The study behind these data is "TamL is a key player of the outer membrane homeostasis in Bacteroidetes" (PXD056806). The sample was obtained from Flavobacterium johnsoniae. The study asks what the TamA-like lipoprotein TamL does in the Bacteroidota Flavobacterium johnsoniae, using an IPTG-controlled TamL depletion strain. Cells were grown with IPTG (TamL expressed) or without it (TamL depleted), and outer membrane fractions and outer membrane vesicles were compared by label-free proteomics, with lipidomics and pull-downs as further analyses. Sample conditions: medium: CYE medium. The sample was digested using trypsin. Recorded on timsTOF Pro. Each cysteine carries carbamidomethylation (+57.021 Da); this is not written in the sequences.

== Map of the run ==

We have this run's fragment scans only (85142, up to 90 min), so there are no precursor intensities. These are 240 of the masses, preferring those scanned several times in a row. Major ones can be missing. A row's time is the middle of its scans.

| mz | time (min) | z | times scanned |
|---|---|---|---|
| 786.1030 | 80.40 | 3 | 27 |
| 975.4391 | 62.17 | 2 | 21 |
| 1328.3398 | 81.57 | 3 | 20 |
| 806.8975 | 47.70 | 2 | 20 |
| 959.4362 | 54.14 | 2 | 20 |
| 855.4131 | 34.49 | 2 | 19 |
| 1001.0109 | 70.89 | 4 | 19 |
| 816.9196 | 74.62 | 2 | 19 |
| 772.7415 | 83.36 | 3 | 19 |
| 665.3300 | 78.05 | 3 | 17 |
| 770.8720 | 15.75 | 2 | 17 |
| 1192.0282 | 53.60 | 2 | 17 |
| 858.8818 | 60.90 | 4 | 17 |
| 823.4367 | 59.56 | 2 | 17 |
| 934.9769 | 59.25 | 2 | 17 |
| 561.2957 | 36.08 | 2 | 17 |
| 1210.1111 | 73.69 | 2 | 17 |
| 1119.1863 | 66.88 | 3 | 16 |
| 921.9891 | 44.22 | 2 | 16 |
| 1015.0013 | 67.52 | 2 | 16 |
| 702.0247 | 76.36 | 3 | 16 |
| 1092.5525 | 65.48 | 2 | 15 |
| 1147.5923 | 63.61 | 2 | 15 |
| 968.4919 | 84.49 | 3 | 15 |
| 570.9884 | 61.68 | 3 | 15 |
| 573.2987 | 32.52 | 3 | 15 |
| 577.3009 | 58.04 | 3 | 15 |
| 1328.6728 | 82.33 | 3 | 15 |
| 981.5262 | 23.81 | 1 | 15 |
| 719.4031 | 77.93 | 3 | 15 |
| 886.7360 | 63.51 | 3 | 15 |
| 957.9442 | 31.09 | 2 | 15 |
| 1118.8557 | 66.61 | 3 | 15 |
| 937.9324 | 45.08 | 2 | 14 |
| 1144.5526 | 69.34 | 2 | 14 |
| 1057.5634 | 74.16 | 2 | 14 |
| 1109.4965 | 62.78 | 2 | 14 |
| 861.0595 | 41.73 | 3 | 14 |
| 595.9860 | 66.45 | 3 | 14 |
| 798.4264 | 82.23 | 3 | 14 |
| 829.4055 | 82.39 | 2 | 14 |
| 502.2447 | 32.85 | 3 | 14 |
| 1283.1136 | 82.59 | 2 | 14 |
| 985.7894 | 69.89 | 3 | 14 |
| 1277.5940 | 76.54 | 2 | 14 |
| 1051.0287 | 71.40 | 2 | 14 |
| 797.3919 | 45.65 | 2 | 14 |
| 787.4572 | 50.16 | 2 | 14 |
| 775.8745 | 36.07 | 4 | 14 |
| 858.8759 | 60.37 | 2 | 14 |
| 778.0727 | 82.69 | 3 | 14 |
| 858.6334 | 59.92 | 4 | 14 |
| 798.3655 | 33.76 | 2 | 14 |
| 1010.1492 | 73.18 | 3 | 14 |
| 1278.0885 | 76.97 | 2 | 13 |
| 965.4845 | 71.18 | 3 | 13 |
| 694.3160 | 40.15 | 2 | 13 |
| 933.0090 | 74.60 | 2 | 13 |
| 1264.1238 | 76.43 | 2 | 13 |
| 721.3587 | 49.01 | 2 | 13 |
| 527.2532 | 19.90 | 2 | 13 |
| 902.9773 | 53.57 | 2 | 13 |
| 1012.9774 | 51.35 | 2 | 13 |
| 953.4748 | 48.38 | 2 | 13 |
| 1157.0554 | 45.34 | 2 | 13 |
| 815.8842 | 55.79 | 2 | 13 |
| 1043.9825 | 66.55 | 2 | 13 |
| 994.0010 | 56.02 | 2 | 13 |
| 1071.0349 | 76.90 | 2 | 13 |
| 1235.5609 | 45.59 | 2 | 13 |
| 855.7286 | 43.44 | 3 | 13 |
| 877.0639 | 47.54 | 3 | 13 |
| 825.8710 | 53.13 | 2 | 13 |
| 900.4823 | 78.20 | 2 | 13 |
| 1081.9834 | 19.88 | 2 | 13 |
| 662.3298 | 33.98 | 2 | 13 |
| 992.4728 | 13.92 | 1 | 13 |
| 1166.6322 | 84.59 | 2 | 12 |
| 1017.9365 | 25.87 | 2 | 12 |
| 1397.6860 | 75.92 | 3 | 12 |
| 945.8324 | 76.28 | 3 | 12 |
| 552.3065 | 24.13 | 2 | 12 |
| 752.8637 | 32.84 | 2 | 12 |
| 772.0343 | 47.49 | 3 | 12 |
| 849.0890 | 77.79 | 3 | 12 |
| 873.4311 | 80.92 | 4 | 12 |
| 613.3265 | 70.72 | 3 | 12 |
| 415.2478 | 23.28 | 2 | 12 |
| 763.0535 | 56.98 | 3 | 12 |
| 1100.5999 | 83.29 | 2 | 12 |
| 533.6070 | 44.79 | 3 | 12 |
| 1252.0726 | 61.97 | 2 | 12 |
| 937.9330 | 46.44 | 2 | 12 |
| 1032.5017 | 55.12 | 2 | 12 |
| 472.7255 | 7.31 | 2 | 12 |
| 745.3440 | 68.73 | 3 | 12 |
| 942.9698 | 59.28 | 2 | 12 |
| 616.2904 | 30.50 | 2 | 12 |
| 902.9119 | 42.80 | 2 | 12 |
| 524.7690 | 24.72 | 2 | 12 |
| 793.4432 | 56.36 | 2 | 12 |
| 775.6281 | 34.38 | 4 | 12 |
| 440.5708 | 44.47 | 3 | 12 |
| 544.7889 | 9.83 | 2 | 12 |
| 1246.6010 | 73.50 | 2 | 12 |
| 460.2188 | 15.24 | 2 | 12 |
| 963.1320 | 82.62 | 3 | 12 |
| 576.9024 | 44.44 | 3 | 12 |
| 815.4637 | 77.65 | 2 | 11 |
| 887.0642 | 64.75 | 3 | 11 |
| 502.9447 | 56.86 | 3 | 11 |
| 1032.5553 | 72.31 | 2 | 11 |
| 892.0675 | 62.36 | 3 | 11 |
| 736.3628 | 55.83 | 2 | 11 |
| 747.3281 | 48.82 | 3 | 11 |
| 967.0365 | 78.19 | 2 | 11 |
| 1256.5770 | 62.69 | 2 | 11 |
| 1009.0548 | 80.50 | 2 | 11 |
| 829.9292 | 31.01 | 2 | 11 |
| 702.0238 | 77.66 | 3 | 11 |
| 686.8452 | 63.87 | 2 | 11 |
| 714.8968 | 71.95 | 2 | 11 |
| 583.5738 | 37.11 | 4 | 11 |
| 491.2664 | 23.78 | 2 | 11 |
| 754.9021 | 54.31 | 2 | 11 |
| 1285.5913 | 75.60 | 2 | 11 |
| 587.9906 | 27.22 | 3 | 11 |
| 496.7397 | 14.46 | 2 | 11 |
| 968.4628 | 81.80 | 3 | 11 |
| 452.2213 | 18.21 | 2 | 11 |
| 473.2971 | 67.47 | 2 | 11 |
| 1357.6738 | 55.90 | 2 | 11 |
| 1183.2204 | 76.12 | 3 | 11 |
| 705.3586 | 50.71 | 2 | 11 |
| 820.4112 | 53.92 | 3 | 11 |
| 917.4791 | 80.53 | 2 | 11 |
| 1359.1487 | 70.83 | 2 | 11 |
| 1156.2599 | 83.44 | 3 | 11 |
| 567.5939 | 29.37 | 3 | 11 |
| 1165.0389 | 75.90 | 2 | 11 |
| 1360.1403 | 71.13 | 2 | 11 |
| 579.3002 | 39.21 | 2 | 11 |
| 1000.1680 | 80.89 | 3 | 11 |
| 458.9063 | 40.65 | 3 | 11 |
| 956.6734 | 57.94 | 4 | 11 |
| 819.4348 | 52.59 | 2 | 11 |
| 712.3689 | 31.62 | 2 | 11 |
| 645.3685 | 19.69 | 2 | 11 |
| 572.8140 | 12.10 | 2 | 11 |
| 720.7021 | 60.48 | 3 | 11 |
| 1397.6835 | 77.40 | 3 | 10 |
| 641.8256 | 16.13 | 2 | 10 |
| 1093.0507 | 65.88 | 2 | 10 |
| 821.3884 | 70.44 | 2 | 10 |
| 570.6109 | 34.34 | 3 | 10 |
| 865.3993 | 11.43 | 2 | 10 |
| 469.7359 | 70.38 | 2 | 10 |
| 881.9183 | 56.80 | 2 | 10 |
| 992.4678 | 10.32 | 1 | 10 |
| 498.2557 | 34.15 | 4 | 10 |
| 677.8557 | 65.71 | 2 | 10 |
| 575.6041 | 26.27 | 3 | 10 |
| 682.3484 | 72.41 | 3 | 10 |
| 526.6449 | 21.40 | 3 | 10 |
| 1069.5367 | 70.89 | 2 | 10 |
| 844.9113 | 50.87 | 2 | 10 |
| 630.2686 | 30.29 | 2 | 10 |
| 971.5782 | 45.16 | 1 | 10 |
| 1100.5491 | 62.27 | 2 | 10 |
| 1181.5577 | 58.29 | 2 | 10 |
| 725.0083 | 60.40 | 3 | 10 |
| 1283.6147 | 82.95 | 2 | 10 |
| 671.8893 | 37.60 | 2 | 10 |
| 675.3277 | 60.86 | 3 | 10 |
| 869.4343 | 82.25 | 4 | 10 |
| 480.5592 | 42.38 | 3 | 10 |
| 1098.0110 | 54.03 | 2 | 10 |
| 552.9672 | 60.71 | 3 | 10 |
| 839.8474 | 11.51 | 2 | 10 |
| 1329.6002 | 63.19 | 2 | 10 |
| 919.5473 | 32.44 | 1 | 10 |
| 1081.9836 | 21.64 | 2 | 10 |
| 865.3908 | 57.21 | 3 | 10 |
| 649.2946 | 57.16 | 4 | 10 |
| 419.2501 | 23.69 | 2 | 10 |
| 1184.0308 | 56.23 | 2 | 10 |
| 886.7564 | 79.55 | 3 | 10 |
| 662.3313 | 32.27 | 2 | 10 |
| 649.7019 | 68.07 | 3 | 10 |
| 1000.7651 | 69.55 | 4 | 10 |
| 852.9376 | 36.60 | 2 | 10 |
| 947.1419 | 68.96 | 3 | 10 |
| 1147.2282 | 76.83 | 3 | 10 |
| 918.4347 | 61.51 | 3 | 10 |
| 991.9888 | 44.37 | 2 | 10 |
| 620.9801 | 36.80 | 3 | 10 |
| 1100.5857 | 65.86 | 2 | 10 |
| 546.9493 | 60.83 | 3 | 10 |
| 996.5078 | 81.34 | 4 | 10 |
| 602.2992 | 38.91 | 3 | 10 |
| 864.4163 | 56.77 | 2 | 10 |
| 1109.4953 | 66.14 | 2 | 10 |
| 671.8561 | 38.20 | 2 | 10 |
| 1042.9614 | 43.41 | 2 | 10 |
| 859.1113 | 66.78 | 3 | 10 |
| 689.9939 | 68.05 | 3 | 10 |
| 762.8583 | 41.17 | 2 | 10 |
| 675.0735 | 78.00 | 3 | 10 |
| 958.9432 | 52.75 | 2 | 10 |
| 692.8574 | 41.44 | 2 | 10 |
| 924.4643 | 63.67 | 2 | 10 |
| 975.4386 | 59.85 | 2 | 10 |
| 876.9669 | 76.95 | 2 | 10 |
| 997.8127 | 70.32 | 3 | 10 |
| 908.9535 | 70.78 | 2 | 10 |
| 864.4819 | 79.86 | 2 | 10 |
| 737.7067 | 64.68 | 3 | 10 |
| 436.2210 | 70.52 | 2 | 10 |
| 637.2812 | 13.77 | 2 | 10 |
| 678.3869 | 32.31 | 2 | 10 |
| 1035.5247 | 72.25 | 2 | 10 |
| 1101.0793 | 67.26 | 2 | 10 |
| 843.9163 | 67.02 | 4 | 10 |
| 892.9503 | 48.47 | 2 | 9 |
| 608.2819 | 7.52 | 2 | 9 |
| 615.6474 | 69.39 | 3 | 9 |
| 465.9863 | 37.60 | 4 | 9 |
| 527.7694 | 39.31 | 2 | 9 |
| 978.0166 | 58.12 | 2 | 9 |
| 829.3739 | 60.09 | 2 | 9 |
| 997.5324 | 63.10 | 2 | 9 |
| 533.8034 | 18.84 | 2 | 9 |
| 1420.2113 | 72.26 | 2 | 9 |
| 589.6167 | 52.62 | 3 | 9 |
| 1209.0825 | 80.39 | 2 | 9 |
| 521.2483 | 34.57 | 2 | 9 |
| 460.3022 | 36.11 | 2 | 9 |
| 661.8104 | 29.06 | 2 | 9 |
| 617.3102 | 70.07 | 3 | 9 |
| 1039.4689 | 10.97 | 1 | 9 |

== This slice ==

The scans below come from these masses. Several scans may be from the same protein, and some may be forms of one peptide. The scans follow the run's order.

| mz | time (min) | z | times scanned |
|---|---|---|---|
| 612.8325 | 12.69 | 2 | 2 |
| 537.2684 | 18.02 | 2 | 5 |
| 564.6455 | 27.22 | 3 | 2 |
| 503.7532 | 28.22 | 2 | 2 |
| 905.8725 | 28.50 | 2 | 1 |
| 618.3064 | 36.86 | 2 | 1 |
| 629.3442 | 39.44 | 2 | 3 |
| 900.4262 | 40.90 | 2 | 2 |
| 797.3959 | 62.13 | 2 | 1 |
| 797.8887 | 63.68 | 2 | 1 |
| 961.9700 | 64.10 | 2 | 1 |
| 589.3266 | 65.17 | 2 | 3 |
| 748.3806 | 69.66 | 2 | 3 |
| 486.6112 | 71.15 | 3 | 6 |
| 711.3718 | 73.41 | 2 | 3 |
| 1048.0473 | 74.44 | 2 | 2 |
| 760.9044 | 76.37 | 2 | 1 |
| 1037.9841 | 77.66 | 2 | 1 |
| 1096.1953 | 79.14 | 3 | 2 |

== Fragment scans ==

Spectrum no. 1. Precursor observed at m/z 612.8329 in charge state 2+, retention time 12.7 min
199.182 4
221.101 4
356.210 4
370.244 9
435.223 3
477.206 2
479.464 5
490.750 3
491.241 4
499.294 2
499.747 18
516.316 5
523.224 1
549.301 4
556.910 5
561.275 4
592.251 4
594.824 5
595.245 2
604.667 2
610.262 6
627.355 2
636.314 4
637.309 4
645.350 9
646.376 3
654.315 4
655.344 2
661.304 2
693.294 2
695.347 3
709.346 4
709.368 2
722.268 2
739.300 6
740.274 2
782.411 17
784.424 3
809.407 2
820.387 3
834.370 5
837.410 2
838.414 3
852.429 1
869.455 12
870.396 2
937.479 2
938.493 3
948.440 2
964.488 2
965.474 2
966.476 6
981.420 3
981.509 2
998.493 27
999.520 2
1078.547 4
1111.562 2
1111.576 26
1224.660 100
Labelled peaks: 199.182 is a2+ | 370.244 is y3-H2O+ | 435.223 is y7++ | 490.750 is y8-H2O++ | 491.241 is y8-NH3++ | 499.294 is y4-NH3+ | 499.747 is y8++ | 516.316 is y4+ | 523.224 is int. HEQQ | 627.355 is y5-H2O+ | 645.350 is y5+ | 709.346 is b6+ | 782.411 is y6+ | 820.387 is b7-NH3+ | 837.410 is b7+ | 852.429 is y7-NH3+ | 869.455 is y7+ | 948.440 is b8-NH3+ | 965.474 is b8+ | 998.493 is y8+ | 1078.547 is b9+ | 1111.576 is y9+ | 1224.660 is prec+
Interpretation: LIESHEQQIK (prob. 99%)
From: Transcriptional regulator, XRE family (Fjoh_3628, A5FDT1)

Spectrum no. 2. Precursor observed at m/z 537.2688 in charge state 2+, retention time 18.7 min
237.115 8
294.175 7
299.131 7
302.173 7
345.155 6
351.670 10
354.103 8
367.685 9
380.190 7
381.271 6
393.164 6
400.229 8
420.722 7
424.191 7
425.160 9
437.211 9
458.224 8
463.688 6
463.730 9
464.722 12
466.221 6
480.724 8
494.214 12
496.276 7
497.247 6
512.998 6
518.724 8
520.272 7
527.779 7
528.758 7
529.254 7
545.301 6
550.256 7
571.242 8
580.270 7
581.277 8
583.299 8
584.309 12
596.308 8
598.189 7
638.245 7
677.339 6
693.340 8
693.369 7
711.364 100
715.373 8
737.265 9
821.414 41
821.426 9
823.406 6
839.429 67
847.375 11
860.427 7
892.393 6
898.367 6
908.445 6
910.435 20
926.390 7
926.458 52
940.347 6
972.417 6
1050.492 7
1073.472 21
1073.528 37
Labelled peaks: 294.175 is y2+ | 345.155 is b3-H2O+ | 463.730 is y8++ | 496.276 is y4+ | 528.758 is prec-NH3++ | 583.299 is y5+ | 693.369 is y6-H2O+ | 711.364 is y6+ | 821.414 is y7-H2O+ | 839.429 is y7+ | 908.445 is y8-H2O+ | 926.458 is y8+ | 1073.528 is prec+
Interpretation: FSQQSTTFK (prob. 99%)
From: Alpha-2-macroglobulin domain protein (Fjoh_1529, A5FJR3)

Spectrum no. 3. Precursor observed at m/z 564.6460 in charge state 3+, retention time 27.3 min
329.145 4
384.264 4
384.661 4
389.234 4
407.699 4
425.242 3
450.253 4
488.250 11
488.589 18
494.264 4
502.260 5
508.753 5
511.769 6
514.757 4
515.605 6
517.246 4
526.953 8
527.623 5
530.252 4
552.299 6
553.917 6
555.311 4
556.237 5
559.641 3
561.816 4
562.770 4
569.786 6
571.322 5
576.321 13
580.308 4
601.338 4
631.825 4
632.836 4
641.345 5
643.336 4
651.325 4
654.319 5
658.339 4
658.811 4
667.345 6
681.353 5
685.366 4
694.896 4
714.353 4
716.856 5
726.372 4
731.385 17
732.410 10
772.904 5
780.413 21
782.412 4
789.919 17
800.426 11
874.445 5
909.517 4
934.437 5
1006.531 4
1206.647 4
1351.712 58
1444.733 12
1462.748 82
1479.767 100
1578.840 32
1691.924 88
Labelled peaks: 329.145 is int. QAE | 389.234 is y3+ | 526.953 is y13+++ | 552.299 is y4+ | 561.816 is b10-H2O++ | 576.321 is y9++ | 631.825 is y10-H2O++ | 643.336 is b11-H2O++ | 667.345 is y11-H2O++ | 681.353 is y5+ | 731.385 is y12-H2O++ | 780.413 is y6+ | 789.919 is y13++ | 1351.712 is y11+ | 1462.748 is y12-NH3+ | 1479.767 is y12+ | 1578.840 is y13+ | 1691.924 is prec+
Interpretation: LVQAEKDKVEYLEK (prob. 99%)
From: Transcriptional regulator, XRE family (Fjoh_3628, A5FDT1)

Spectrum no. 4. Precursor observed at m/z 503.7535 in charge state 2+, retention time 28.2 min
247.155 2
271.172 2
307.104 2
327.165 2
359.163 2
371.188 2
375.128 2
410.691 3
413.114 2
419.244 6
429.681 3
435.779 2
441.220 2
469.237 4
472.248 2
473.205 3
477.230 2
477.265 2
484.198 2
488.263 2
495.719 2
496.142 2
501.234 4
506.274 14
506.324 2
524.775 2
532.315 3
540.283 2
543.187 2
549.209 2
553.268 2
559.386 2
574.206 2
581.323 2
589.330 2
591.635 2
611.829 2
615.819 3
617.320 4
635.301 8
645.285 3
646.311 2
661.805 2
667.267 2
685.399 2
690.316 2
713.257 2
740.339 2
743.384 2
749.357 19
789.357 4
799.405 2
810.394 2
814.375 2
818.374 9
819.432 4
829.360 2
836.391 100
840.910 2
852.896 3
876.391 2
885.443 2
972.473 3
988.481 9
Labelled peaks: 271.172 is y2-NH3+ | 419.244 is y3+ | 484.198 is b5-NH3+ | 488.263 is y4-H2O+ | 501.234 is b5+ | 506.274 is y4+ | 617.320 is y5-H2O+ | 749.357 is y6+ | 814.375 is b8-H2O+ | 818.374 is y7-H2O+ | 836.391 is y7+
Interpretation: GISNESMLR (prob. 99%)
From: Alpha-2-macroglobulin domain protein (Fjoh_1529, A5FJR3)

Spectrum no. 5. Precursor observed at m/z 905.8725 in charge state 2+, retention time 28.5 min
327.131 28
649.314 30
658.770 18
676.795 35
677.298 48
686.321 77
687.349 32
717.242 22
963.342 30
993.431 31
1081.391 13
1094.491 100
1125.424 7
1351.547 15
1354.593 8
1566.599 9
Labelled peaks: 327.131 is b3-H2O+ | 686.321 is y5+ | 717.242 is b6+ | 993.431 is y8+ | 1094.491 is y9+ | 1125.424 is b10+ | 1351.547 is y11+
Interpretation: ESQDPCTGSYYYNAR (prob. 90%)
From: Alpha-2-macroglobulin domain protein (Fjoh_1529, A5FJR3)

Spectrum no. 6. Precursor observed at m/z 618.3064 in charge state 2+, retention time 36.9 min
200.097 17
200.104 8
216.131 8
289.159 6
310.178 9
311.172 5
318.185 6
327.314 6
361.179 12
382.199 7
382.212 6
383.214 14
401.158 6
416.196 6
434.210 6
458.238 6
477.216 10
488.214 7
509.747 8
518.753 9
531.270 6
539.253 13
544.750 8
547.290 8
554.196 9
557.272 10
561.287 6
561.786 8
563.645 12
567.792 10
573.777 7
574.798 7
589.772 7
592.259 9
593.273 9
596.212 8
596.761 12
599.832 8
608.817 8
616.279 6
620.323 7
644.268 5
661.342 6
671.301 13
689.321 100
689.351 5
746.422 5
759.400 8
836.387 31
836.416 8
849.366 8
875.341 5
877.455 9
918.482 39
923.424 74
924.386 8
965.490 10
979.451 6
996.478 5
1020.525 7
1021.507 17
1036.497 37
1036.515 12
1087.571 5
Labelled peaks: 200.104 is b2+ | 289.159 is y3+ | 382.212 is b4-H2O+ | 488.214 is y5-NH3+ | 509.747 is y10-H2O++ | 518.753 is y10++ | 547.290 is b5+ | 573.777 is y11-H2O++ | 592.259 is y6+ | 671.301 is y7-H2O+ | 689.321 is y7+ | 836.387 is y8+ | 923.424 is y9+ | 1036.497 is y10+
Interpretation: AQISFPSSEGGR (prob. 99%)
From: Alpha-2-macroglobulin domain protein (Fjoh_1529, A5FJR3)

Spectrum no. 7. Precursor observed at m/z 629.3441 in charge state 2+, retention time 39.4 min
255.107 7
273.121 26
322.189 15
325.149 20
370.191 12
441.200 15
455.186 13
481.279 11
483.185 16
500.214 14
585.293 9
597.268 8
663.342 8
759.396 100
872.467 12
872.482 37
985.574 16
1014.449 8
Labelled peaks: 255.107 is b3-H2O+ | 273.121 is b3+ | 481.279 is b5-H2O+ | 759.396 is y7+ | 872.482 is y8+ | 985.574 is y9+
Interpretation: NGTILPSSNNLK (prob. 90%)
From: Alpha-2-macroglobulin domain protein (Fjoh_1529, A5FJR3)

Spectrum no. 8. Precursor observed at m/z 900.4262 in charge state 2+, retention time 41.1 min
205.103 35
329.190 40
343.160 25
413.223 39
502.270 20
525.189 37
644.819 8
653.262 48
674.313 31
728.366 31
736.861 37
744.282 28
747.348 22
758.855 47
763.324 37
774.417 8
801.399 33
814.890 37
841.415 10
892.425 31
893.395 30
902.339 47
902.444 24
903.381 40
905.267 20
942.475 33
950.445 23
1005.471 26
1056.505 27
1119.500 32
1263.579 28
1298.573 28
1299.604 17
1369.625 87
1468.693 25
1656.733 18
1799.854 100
Labelled peaks: 205.103 is a2+ | 343.160 is int. VAGD | 413.223 is b4-H2O+ | 502.270 is b5+ | 674.313 is b7+ | 1263.579 is b13-H2O+ | 1369.625 is y14+ | 1468.693 is y15+ | 1799.854 is prec+
Interpretation: TMVVAGDANTSAYGSVEK (prob. 60%)
From: Alpha-2-macroglobulin domain protein (Fjoh_1529, A5FJR3), if the peptide is right

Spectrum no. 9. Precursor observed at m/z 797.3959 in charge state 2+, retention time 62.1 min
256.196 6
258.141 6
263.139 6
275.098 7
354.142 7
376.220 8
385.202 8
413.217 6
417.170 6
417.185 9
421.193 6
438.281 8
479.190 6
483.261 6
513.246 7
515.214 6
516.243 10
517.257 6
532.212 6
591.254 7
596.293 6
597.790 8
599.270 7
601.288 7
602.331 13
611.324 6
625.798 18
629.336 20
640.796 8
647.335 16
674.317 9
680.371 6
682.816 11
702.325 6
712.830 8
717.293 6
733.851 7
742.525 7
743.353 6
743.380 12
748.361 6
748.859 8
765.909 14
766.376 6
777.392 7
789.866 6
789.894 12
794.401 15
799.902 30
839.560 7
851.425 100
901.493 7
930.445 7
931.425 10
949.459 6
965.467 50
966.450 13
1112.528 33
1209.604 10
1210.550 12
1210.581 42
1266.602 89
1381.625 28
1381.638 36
Labelled peaks: 258.141 is y2-H2O+ | 385.202 is b4+ | 596.293 is y11-H2O++ | 611.324 is b6-H2O+ | 629.336 is b6+ | 647.335 is y6+ | 682.816 is y13-NH3++ | 743.380 is b7+ | 777.392 is y7-NH3+ | 794.401 is y7+ | 851.425 is y8+ | 930.445 is b9-NH3+ | 965.467 is y9+ | 1112.528 is y10+ | 1209.604 is y11+ | 1266.602 is y12+ | 1381.638 is y13+
Interpretation: VIDGPFNGFNGTVEK (prob. 99%)
From: Transcription termination/antitermination protein NusG (nusG, A0A1M5U8Q4)

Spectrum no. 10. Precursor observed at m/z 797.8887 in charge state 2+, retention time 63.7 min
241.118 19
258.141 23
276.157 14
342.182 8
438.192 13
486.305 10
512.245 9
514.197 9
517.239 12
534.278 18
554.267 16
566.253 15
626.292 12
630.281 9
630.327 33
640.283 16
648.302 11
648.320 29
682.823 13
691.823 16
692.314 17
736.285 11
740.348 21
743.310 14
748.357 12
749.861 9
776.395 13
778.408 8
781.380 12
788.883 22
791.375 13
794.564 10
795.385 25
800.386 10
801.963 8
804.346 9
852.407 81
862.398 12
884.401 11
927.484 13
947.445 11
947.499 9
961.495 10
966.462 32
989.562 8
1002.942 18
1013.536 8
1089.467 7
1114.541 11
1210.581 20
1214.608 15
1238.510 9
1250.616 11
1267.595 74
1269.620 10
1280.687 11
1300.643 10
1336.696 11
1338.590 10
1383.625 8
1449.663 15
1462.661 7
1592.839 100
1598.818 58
Labelled peaks: 258.141 is y2-H2O+ | 276.157 is y2+ | 648.320 is y6+ | 682.823 is y13-H2O++ | 691.823 is y13++ | 748.357 is y14++ | 788.883 is prec-H2O++ | 795.385 is y7+ | 800.386 is b8+ | 852.407 is y8+ | 947.445 is b9+ | 966.462 is y9+ | 1210.581 is y11+ | 1267.595 is y12+
Interpretation: VIDGPFNGFN(+0.98)GTVEK (prob. 30%)
From: Transcription termination/antitermination protein NusG (nusG, A0A1M5U8Q4), if the peptide is right

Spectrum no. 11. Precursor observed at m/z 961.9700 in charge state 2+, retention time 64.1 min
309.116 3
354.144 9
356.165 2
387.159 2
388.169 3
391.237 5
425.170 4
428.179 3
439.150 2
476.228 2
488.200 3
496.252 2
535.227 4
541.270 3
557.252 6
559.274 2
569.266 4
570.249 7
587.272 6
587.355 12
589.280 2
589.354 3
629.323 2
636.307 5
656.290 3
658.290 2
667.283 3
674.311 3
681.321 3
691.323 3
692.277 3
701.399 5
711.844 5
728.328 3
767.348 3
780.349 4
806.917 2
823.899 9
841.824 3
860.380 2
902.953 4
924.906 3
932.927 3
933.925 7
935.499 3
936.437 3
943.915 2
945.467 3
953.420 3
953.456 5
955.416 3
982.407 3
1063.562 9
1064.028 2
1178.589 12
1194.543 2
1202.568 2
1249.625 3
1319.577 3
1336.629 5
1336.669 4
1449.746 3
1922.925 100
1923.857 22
Labelled peaks: 387.159 is b4+ | 391.237 is y3+ | 569.266 is b6-H2O+ | 570.249 is b6-NH3+ | 587.272 is b6+ | 587.355 is y5+ | 656.290 is b7-H2O+ | 674.311 is b7+ | 701.399 is y6+ | 728.328 is b8-NH3+ | 860.380 is b9+ | 935.499 is y8+ | 953.456 is prec-NH3++ | 1063.562 is y10+ | 1178.589 is y11+ | 1249.625 is y12+ | 1336.669 is y13+ | 1449.746 is y14+ | 1922.925 is prec+
Interpretation: SQGNSISADGAFSNPVLMK (prob. 99%)
From: MFS transporter, NHS family, xanthosine permease (SAMN05444388_11599, A0A1M5V203)

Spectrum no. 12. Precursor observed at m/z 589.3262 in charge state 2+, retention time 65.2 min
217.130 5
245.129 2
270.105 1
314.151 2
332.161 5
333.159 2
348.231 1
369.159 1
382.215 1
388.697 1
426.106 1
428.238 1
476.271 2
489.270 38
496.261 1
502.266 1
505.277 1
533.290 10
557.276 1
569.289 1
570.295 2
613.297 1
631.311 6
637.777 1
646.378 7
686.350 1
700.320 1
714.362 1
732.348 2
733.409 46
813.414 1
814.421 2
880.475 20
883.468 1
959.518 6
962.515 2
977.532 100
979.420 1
Labelled peaks: 245.129 is int. PF | 314.151 is int. PFS-H2O | 332.161 is int. PFS | 476.271 is y4+ | 489.270 is y9++ | 502.266 is int. PFSLG | 533.290 is y5+ | 631.311 is int. PFSLGE | 646.378 is y6+ | 733.409 is y7+ | 813.414 is b8-H2O+ | 880.475 is y8+ | 959.518 is y9-H2O+ | 977.532 is y9+
Interpretation: SIPFSLGETVK (prob. 99%)
From: Transcription termination/antitermination protein NusG (nusG, A0A1M5U8Q4)

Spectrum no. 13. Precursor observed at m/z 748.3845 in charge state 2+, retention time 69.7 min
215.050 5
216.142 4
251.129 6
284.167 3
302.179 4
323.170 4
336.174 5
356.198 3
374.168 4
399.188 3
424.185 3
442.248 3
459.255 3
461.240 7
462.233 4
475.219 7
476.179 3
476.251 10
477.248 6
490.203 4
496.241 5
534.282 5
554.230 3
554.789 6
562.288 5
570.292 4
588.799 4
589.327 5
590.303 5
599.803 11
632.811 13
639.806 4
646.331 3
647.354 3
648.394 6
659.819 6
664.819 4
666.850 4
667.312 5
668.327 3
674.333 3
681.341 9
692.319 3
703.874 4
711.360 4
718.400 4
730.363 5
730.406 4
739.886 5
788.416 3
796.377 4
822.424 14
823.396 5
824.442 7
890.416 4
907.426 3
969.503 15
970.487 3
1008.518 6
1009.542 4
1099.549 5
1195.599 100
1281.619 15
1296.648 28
Labelled peaks: 476.251 is y5+ | 496.241 is y10-NH3++ | 588.799 is y11-H2O++ | 589.327 is y6+ | 632.811 is y12-NH3++ | 890.416 is b8-NH3+ | 907.426 is b8+ | 1008.518 is y10+ | 1281.619 is y12+
Interpretation: TISWNTFGIAGSNK (prob. 90%)
From: Alpha-2-macroglobulin domain protein (Fjoh_1529, A5FJR3)

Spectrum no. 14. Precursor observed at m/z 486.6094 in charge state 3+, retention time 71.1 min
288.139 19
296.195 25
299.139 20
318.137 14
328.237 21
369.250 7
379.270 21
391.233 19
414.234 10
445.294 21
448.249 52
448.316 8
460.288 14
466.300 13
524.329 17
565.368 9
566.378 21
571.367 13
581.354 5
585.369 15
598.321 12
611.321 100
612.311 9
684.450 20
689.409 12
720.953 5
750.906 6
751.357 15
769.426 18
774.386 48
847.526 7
Labelled peaks: 391.233 is y3+ | 448.249 is y4+ | 571.367 is b5+ | 611.321 is y5+ | 684.450 is b6+ | 774.386 is y6+
Interpretation: FKPVVLYYGPFK (prob. 90%)
From: Alpha-2-macroglobulin domain protein (Fjoh_1529, A5FJR3)

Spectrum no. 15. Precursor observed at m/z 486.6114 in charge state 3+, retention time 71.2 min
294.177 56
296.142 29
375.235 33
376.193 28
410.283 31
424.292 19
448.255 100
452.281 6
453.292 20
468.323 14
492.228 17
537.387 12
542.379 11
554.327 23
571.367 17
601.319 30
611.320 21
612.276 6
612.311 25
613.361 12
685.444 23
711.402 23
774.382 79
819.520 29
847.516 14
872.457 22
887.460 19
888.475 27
Same precursor as scan 14 and at about the same time. The peaks in common include that scan's b5+, y4+, y5+ and y6+.
Labelled peaks: 294.177 is y2+ | 424.292 is int. KPVV | 448.255 is y4+ | 554.327 is b5-NH3+ | 571.367 is b5+ | 611.320 is y5+ | 774.382 is y6+ | 847.516 is b7+ | 887.460 is y7+
Interpretation: FKPVVLYYGPFK (prob. 90%)
From: Alpha-2-macroglobulin domain protein (Fjoh_1529, A5FJR3)

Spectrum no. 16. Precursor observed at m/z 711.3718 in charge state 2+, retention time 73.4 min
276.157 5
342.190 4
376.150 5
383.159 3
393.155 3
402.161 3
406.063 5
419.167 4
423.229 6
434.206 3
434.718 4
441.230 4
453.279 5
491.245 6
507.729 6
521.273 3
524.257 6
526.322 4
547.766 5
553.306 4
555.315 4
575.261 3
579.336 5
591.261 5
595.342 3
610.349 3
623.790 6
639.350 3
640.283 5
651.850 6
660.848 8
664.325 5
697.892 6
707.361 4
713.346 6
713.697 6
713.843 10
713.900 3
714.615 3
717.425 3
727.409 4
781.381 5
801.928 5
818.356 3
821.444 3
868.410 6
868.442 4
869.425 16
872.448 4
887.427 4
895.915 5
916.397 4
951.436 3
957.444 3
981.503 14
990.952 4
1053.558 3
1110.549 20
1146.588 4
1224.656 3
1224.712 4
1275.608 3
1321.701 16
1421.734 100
Labelled peaks: 276.157 is y2+ | 423.229 is b4-H2O+ | 434.718 is y7++ | 441.230 is b4+ | 651.850 is y11-H2O++ | 660.848 is y11++ | 781.381 is y6+ | 868.410 is y7+ | 981.503 is y8+ | 1110.549 is y9+ | 1146.588 is b10+ | 1275.608 is b11+ | 1421.734 is prec+
Interpretation: TPLELSFMQVEK (prob. 99%)
From: Transcription termination/antitermination protein NusG (nusG, A0A1M5U8Q4)

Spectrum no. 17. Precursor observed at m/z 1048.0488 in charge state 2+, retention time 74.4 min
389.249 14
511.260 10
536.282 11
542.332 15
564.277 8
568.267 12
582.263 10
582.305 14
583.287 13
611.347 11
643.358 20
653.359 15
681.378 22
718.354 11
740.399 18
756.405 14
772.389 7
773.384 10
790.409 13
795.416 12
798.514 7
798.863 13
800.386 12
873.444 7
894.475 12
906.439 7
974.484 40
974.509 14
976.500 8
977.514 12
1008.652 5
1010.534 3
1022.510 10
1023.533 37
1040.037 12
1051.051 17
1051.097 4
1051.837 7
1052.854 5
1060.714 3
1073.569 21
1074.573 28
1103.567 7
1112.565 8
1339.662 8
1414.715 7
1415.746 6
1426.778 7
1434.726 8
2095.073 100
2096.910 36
Labelled peaks: 511.260 is b4+ | 564.277 is b5-H2O+ | 582.305 is b5+ | 643.358 is y6+ | 681.378 is b6+ | 772.389 is y7+ | 795.416 is b7+ | 873.444 is y8+ | 974.484 is y9+ | 1073.569 is y10+ | 1074.573 is y10+ isotope | 1103.567 is b10-H2O+ | 1414.715 is y13+ | 1434.726 is b13-H2O+
Interpretation: SYLFAVNNIVTTEPVSNAR (prob. 90%)
From: Alpha-2-macroglobulin domain protein (Fjoh_1529, A5FJR3)

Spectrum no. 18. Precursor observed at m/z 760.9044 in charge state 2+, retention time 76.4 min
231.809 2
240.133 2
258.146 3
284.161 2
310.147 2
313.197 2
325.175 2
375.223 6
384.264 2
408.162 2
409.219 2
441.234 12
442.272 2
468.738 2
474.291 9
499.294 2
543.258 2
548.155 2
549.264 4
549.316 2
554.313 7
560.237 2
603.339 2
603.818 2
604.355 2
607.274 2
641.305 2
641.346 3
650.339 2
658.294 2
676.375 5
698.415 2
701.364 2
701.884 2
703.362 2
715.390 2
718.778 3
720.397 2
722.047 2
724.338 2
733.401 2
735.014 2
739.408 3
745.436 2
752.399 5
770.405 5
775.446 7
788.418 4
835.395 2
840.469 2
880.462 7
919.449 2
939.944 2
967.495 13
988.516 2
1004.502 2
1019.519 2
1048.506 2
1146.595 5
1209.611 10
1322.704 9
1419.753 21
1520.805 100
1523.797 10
Against scan 16, the neutral mass is about 99.07 Da heavier. The peaks in common include scan 16's b4+ and b10+. Moved by the same mass: scan 16's y2+ to 375.223 (y3+ here), y6+ to 880.462 (y7+ here), y7+ to 967.495 (y8+ here), y9+ to 1209.611 (y10+ here).
Labelled peaks: 375.223 is y3+ | 441.234 is b4+ | 474.291 is y4+ | 554.313 is b5+ | 641.346 is b6+ | 701.364 is y12-H2O++ | 715.390 is y6-H2O+ | 733.401 is y6+ | 752.399 is prec-NH3++ | 770.405 is b7-H2O+ | 788.418 is b7+ | 880.462 is y7+ | 919.449 is b8+ | 967.495 is y8+ | 1146.595 is b10+ | 1209.611 is y10+ | 1322.704 is y11+ | 1419.753 is y12+ | 1520.805 is prec+
Interpretation: TPLELSFMQVEKV (prob. 99%)
From: Transcription termination/antitermination protein NusG (nusG, A0A1M5U8Q4)

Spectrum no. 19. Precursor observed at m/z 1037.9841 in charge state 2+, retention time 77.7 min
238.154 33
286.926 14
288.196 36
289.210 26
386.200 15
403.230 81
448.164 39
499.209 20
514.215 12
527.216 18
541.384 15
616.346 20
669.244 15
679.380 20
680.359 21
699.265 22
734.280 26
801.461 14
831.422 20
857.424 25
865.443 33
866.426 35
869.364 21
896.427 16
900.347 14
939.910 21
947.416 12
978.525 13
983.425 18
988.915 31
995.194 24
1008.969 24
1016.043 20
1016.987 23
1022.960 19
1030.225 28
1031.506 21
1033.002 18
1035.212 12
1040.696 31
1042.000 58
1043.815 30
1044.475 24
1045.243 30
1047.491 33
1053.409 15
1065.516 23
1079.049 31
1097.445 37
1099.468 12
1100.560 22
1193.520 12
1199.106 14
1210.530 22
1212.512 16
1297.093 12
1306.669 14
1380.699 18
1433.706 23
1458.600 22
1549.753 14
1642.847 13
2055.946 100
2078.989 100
Labelled peaks: 386.200 is y3-NH3+ | 403.230 is y3+ | 527.216 is b4+ | 679.380 is y5+ | 680.359 is y12-NH3++ | 699.265 is b6+ | 865.443 is y7+ | 869.364 is b8+ | 978.525 is y8+ | 983.425 is b9+ | 1097.445 is b10+ | 1193.520 is b11-NH3+ | 1210.530 is b11+
Interpretation: FTDYGDAVNNIADYIDIR (prob. 90%)
From: Alpha-2-macroglobulin domain protein (Fjoh_1529, A5FJR3)

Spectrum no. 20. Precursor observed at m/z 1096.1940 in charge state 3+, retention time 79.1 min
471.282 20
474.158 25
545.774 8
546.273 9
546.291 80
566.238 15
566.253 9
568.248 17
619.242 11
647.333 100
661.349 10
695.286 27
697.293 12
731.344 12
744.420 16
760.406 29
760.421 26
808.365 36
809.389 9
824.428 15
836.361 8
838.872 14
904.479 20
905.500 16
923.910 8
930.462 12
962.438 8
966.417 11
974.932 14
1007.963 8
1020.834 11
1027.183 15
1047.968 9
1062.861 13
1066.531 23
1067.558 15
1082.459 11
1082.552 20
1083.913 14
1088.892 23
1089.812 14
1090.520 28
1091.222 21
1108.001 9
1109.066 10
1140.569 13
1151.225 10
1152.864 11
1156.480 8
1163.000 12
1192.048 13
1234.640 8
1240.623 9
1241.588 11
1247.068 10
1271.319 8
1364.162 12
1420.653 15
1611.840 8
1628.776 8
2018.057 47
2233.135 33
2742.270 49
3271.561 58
Labelled peaks: 546.291 is y5+ | 566.253 is b5+ | 647.333 is y6+ | 661.349 is y12++ | 695.286 is b6+ | 760.421 is y7+ | 808.365 is b7+ | 1066.531 is y20++ | 1090.520 is prec-NH3+++ | 2018.057 is y19+ | 2233.135 is y21+
Interpretation: STYDVEIDMTNPNPVTSTFTDVVLTPNSTK (prob. 90%)
From: Alpha-2-macroglobulin domain protein (Fjoh_1529, A5FJR3)

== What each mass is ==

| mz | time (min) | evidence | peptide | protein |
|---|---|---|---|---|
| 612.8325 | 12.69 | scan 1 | LIESHEQQIK | Transcriptional regulator, XRE family (A5FDT1) |
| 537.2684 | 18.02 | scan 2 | FSQQSTTFK | Alpha-2-macroglobulin domain protein (A5FJR3) |
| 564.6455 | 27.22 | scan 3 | LVQAEKDKVEYLEK | Transcriptional regulator, XRE family (A5FDT1) |
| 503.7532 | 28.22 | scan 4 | GISNESMLR | Alpha-2-macroglobulin domain protein (A5FJR3) |
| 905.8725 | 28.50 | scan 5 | ESQDPCTGSYYYNAR | Alpha-2-macroglobulin domain protein (A5FJR3) |
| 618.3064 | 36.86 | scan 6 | AQISFPSSEGGR | Alpha-2-macroglobulin domain protein (A5FJR3) |
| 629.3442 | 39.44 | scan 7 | NGTILPSSNNLK | Alpha-2-macroglobulin domain protein (A5FJR3) |
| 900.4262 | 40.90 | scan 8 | TMVVAGDANTSAYGSVEK (uncertain) | Alpha-2-macroglobulin domain protein (A5FJR3), if the peptide is right |
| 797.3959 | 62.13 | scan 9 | VIDGPFNGFNGTVEK | nusG |
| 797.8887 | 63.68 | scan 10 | VIDGPFNGFN(+0.98)GTVEK (only a guess) | nusG, if the peptide is right |
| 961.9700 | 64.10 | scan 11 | SQGNSISADGAFSNPVLMK | MFS transporter, NHS family, xanthosine permease (A0A1M5V203) |
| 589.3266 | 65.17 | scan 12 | SIPFSLGETVK | nusG |
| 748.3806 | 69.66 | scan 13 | TISWNTFGIAGSNK | Alpha-2-macroglobulin domain protein (A5FJR3) |
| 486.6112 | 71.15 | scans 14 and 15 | FKPVVLYYGPFK | Alpha-2-macroglobulin domain protein (A5FJR3) |
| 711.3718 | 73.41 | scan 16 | TPLELSFMQVEK | nusG |
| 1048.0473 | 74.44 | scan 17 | SYLFAVNNIVTTEPVSNAR | Alpha-2-macroglobulin domain protein (A5FJR3) |
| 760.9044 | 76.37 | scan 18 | TPLELSFMQVEKV | nusG |
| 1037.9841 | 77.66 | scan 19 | FTDYGDAVNNIADYIDIR | Alpha-2-macroglobulin domain protein (A5FJR3) |
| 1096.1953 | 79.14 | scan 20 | STYDVEIDMTNPNPVTSTFTDVVLTPNSTK | Alpha-2-macroglobulin domain protein (A5FJR3) |

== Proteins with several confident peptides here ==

- Scans 1 and 3: 2 peptides of Transcriptional regulator, XRE family (Fjoh_3628, A5FDT1). These scans cover residues 103-112 and 117-130 of its 135 residues.
- Scans 2, 4, 5, 6, 7, 13, 14, 15, 17, 19 and 20: 10 peptides of Alpha-2-macroglobulin domain protein (Fjoh_1529, A5FJR3). These scans cover residues 399-410, 547-561, 582-600, 811-819, 1049-1060, 1236-1247, 1382-1425, 1589-1597 and 1820-1837 of its 1895 residues. Scan 8 may belong here too.
- Scans 9, 12, 16 and 18: 4 peptides of Transcription termination/antitermination protein NusG (nusG, A0A1M5U8Q4). These scans cover residues 127-152 and 171-183 of its 183 residues. Scan 10 may belong here too.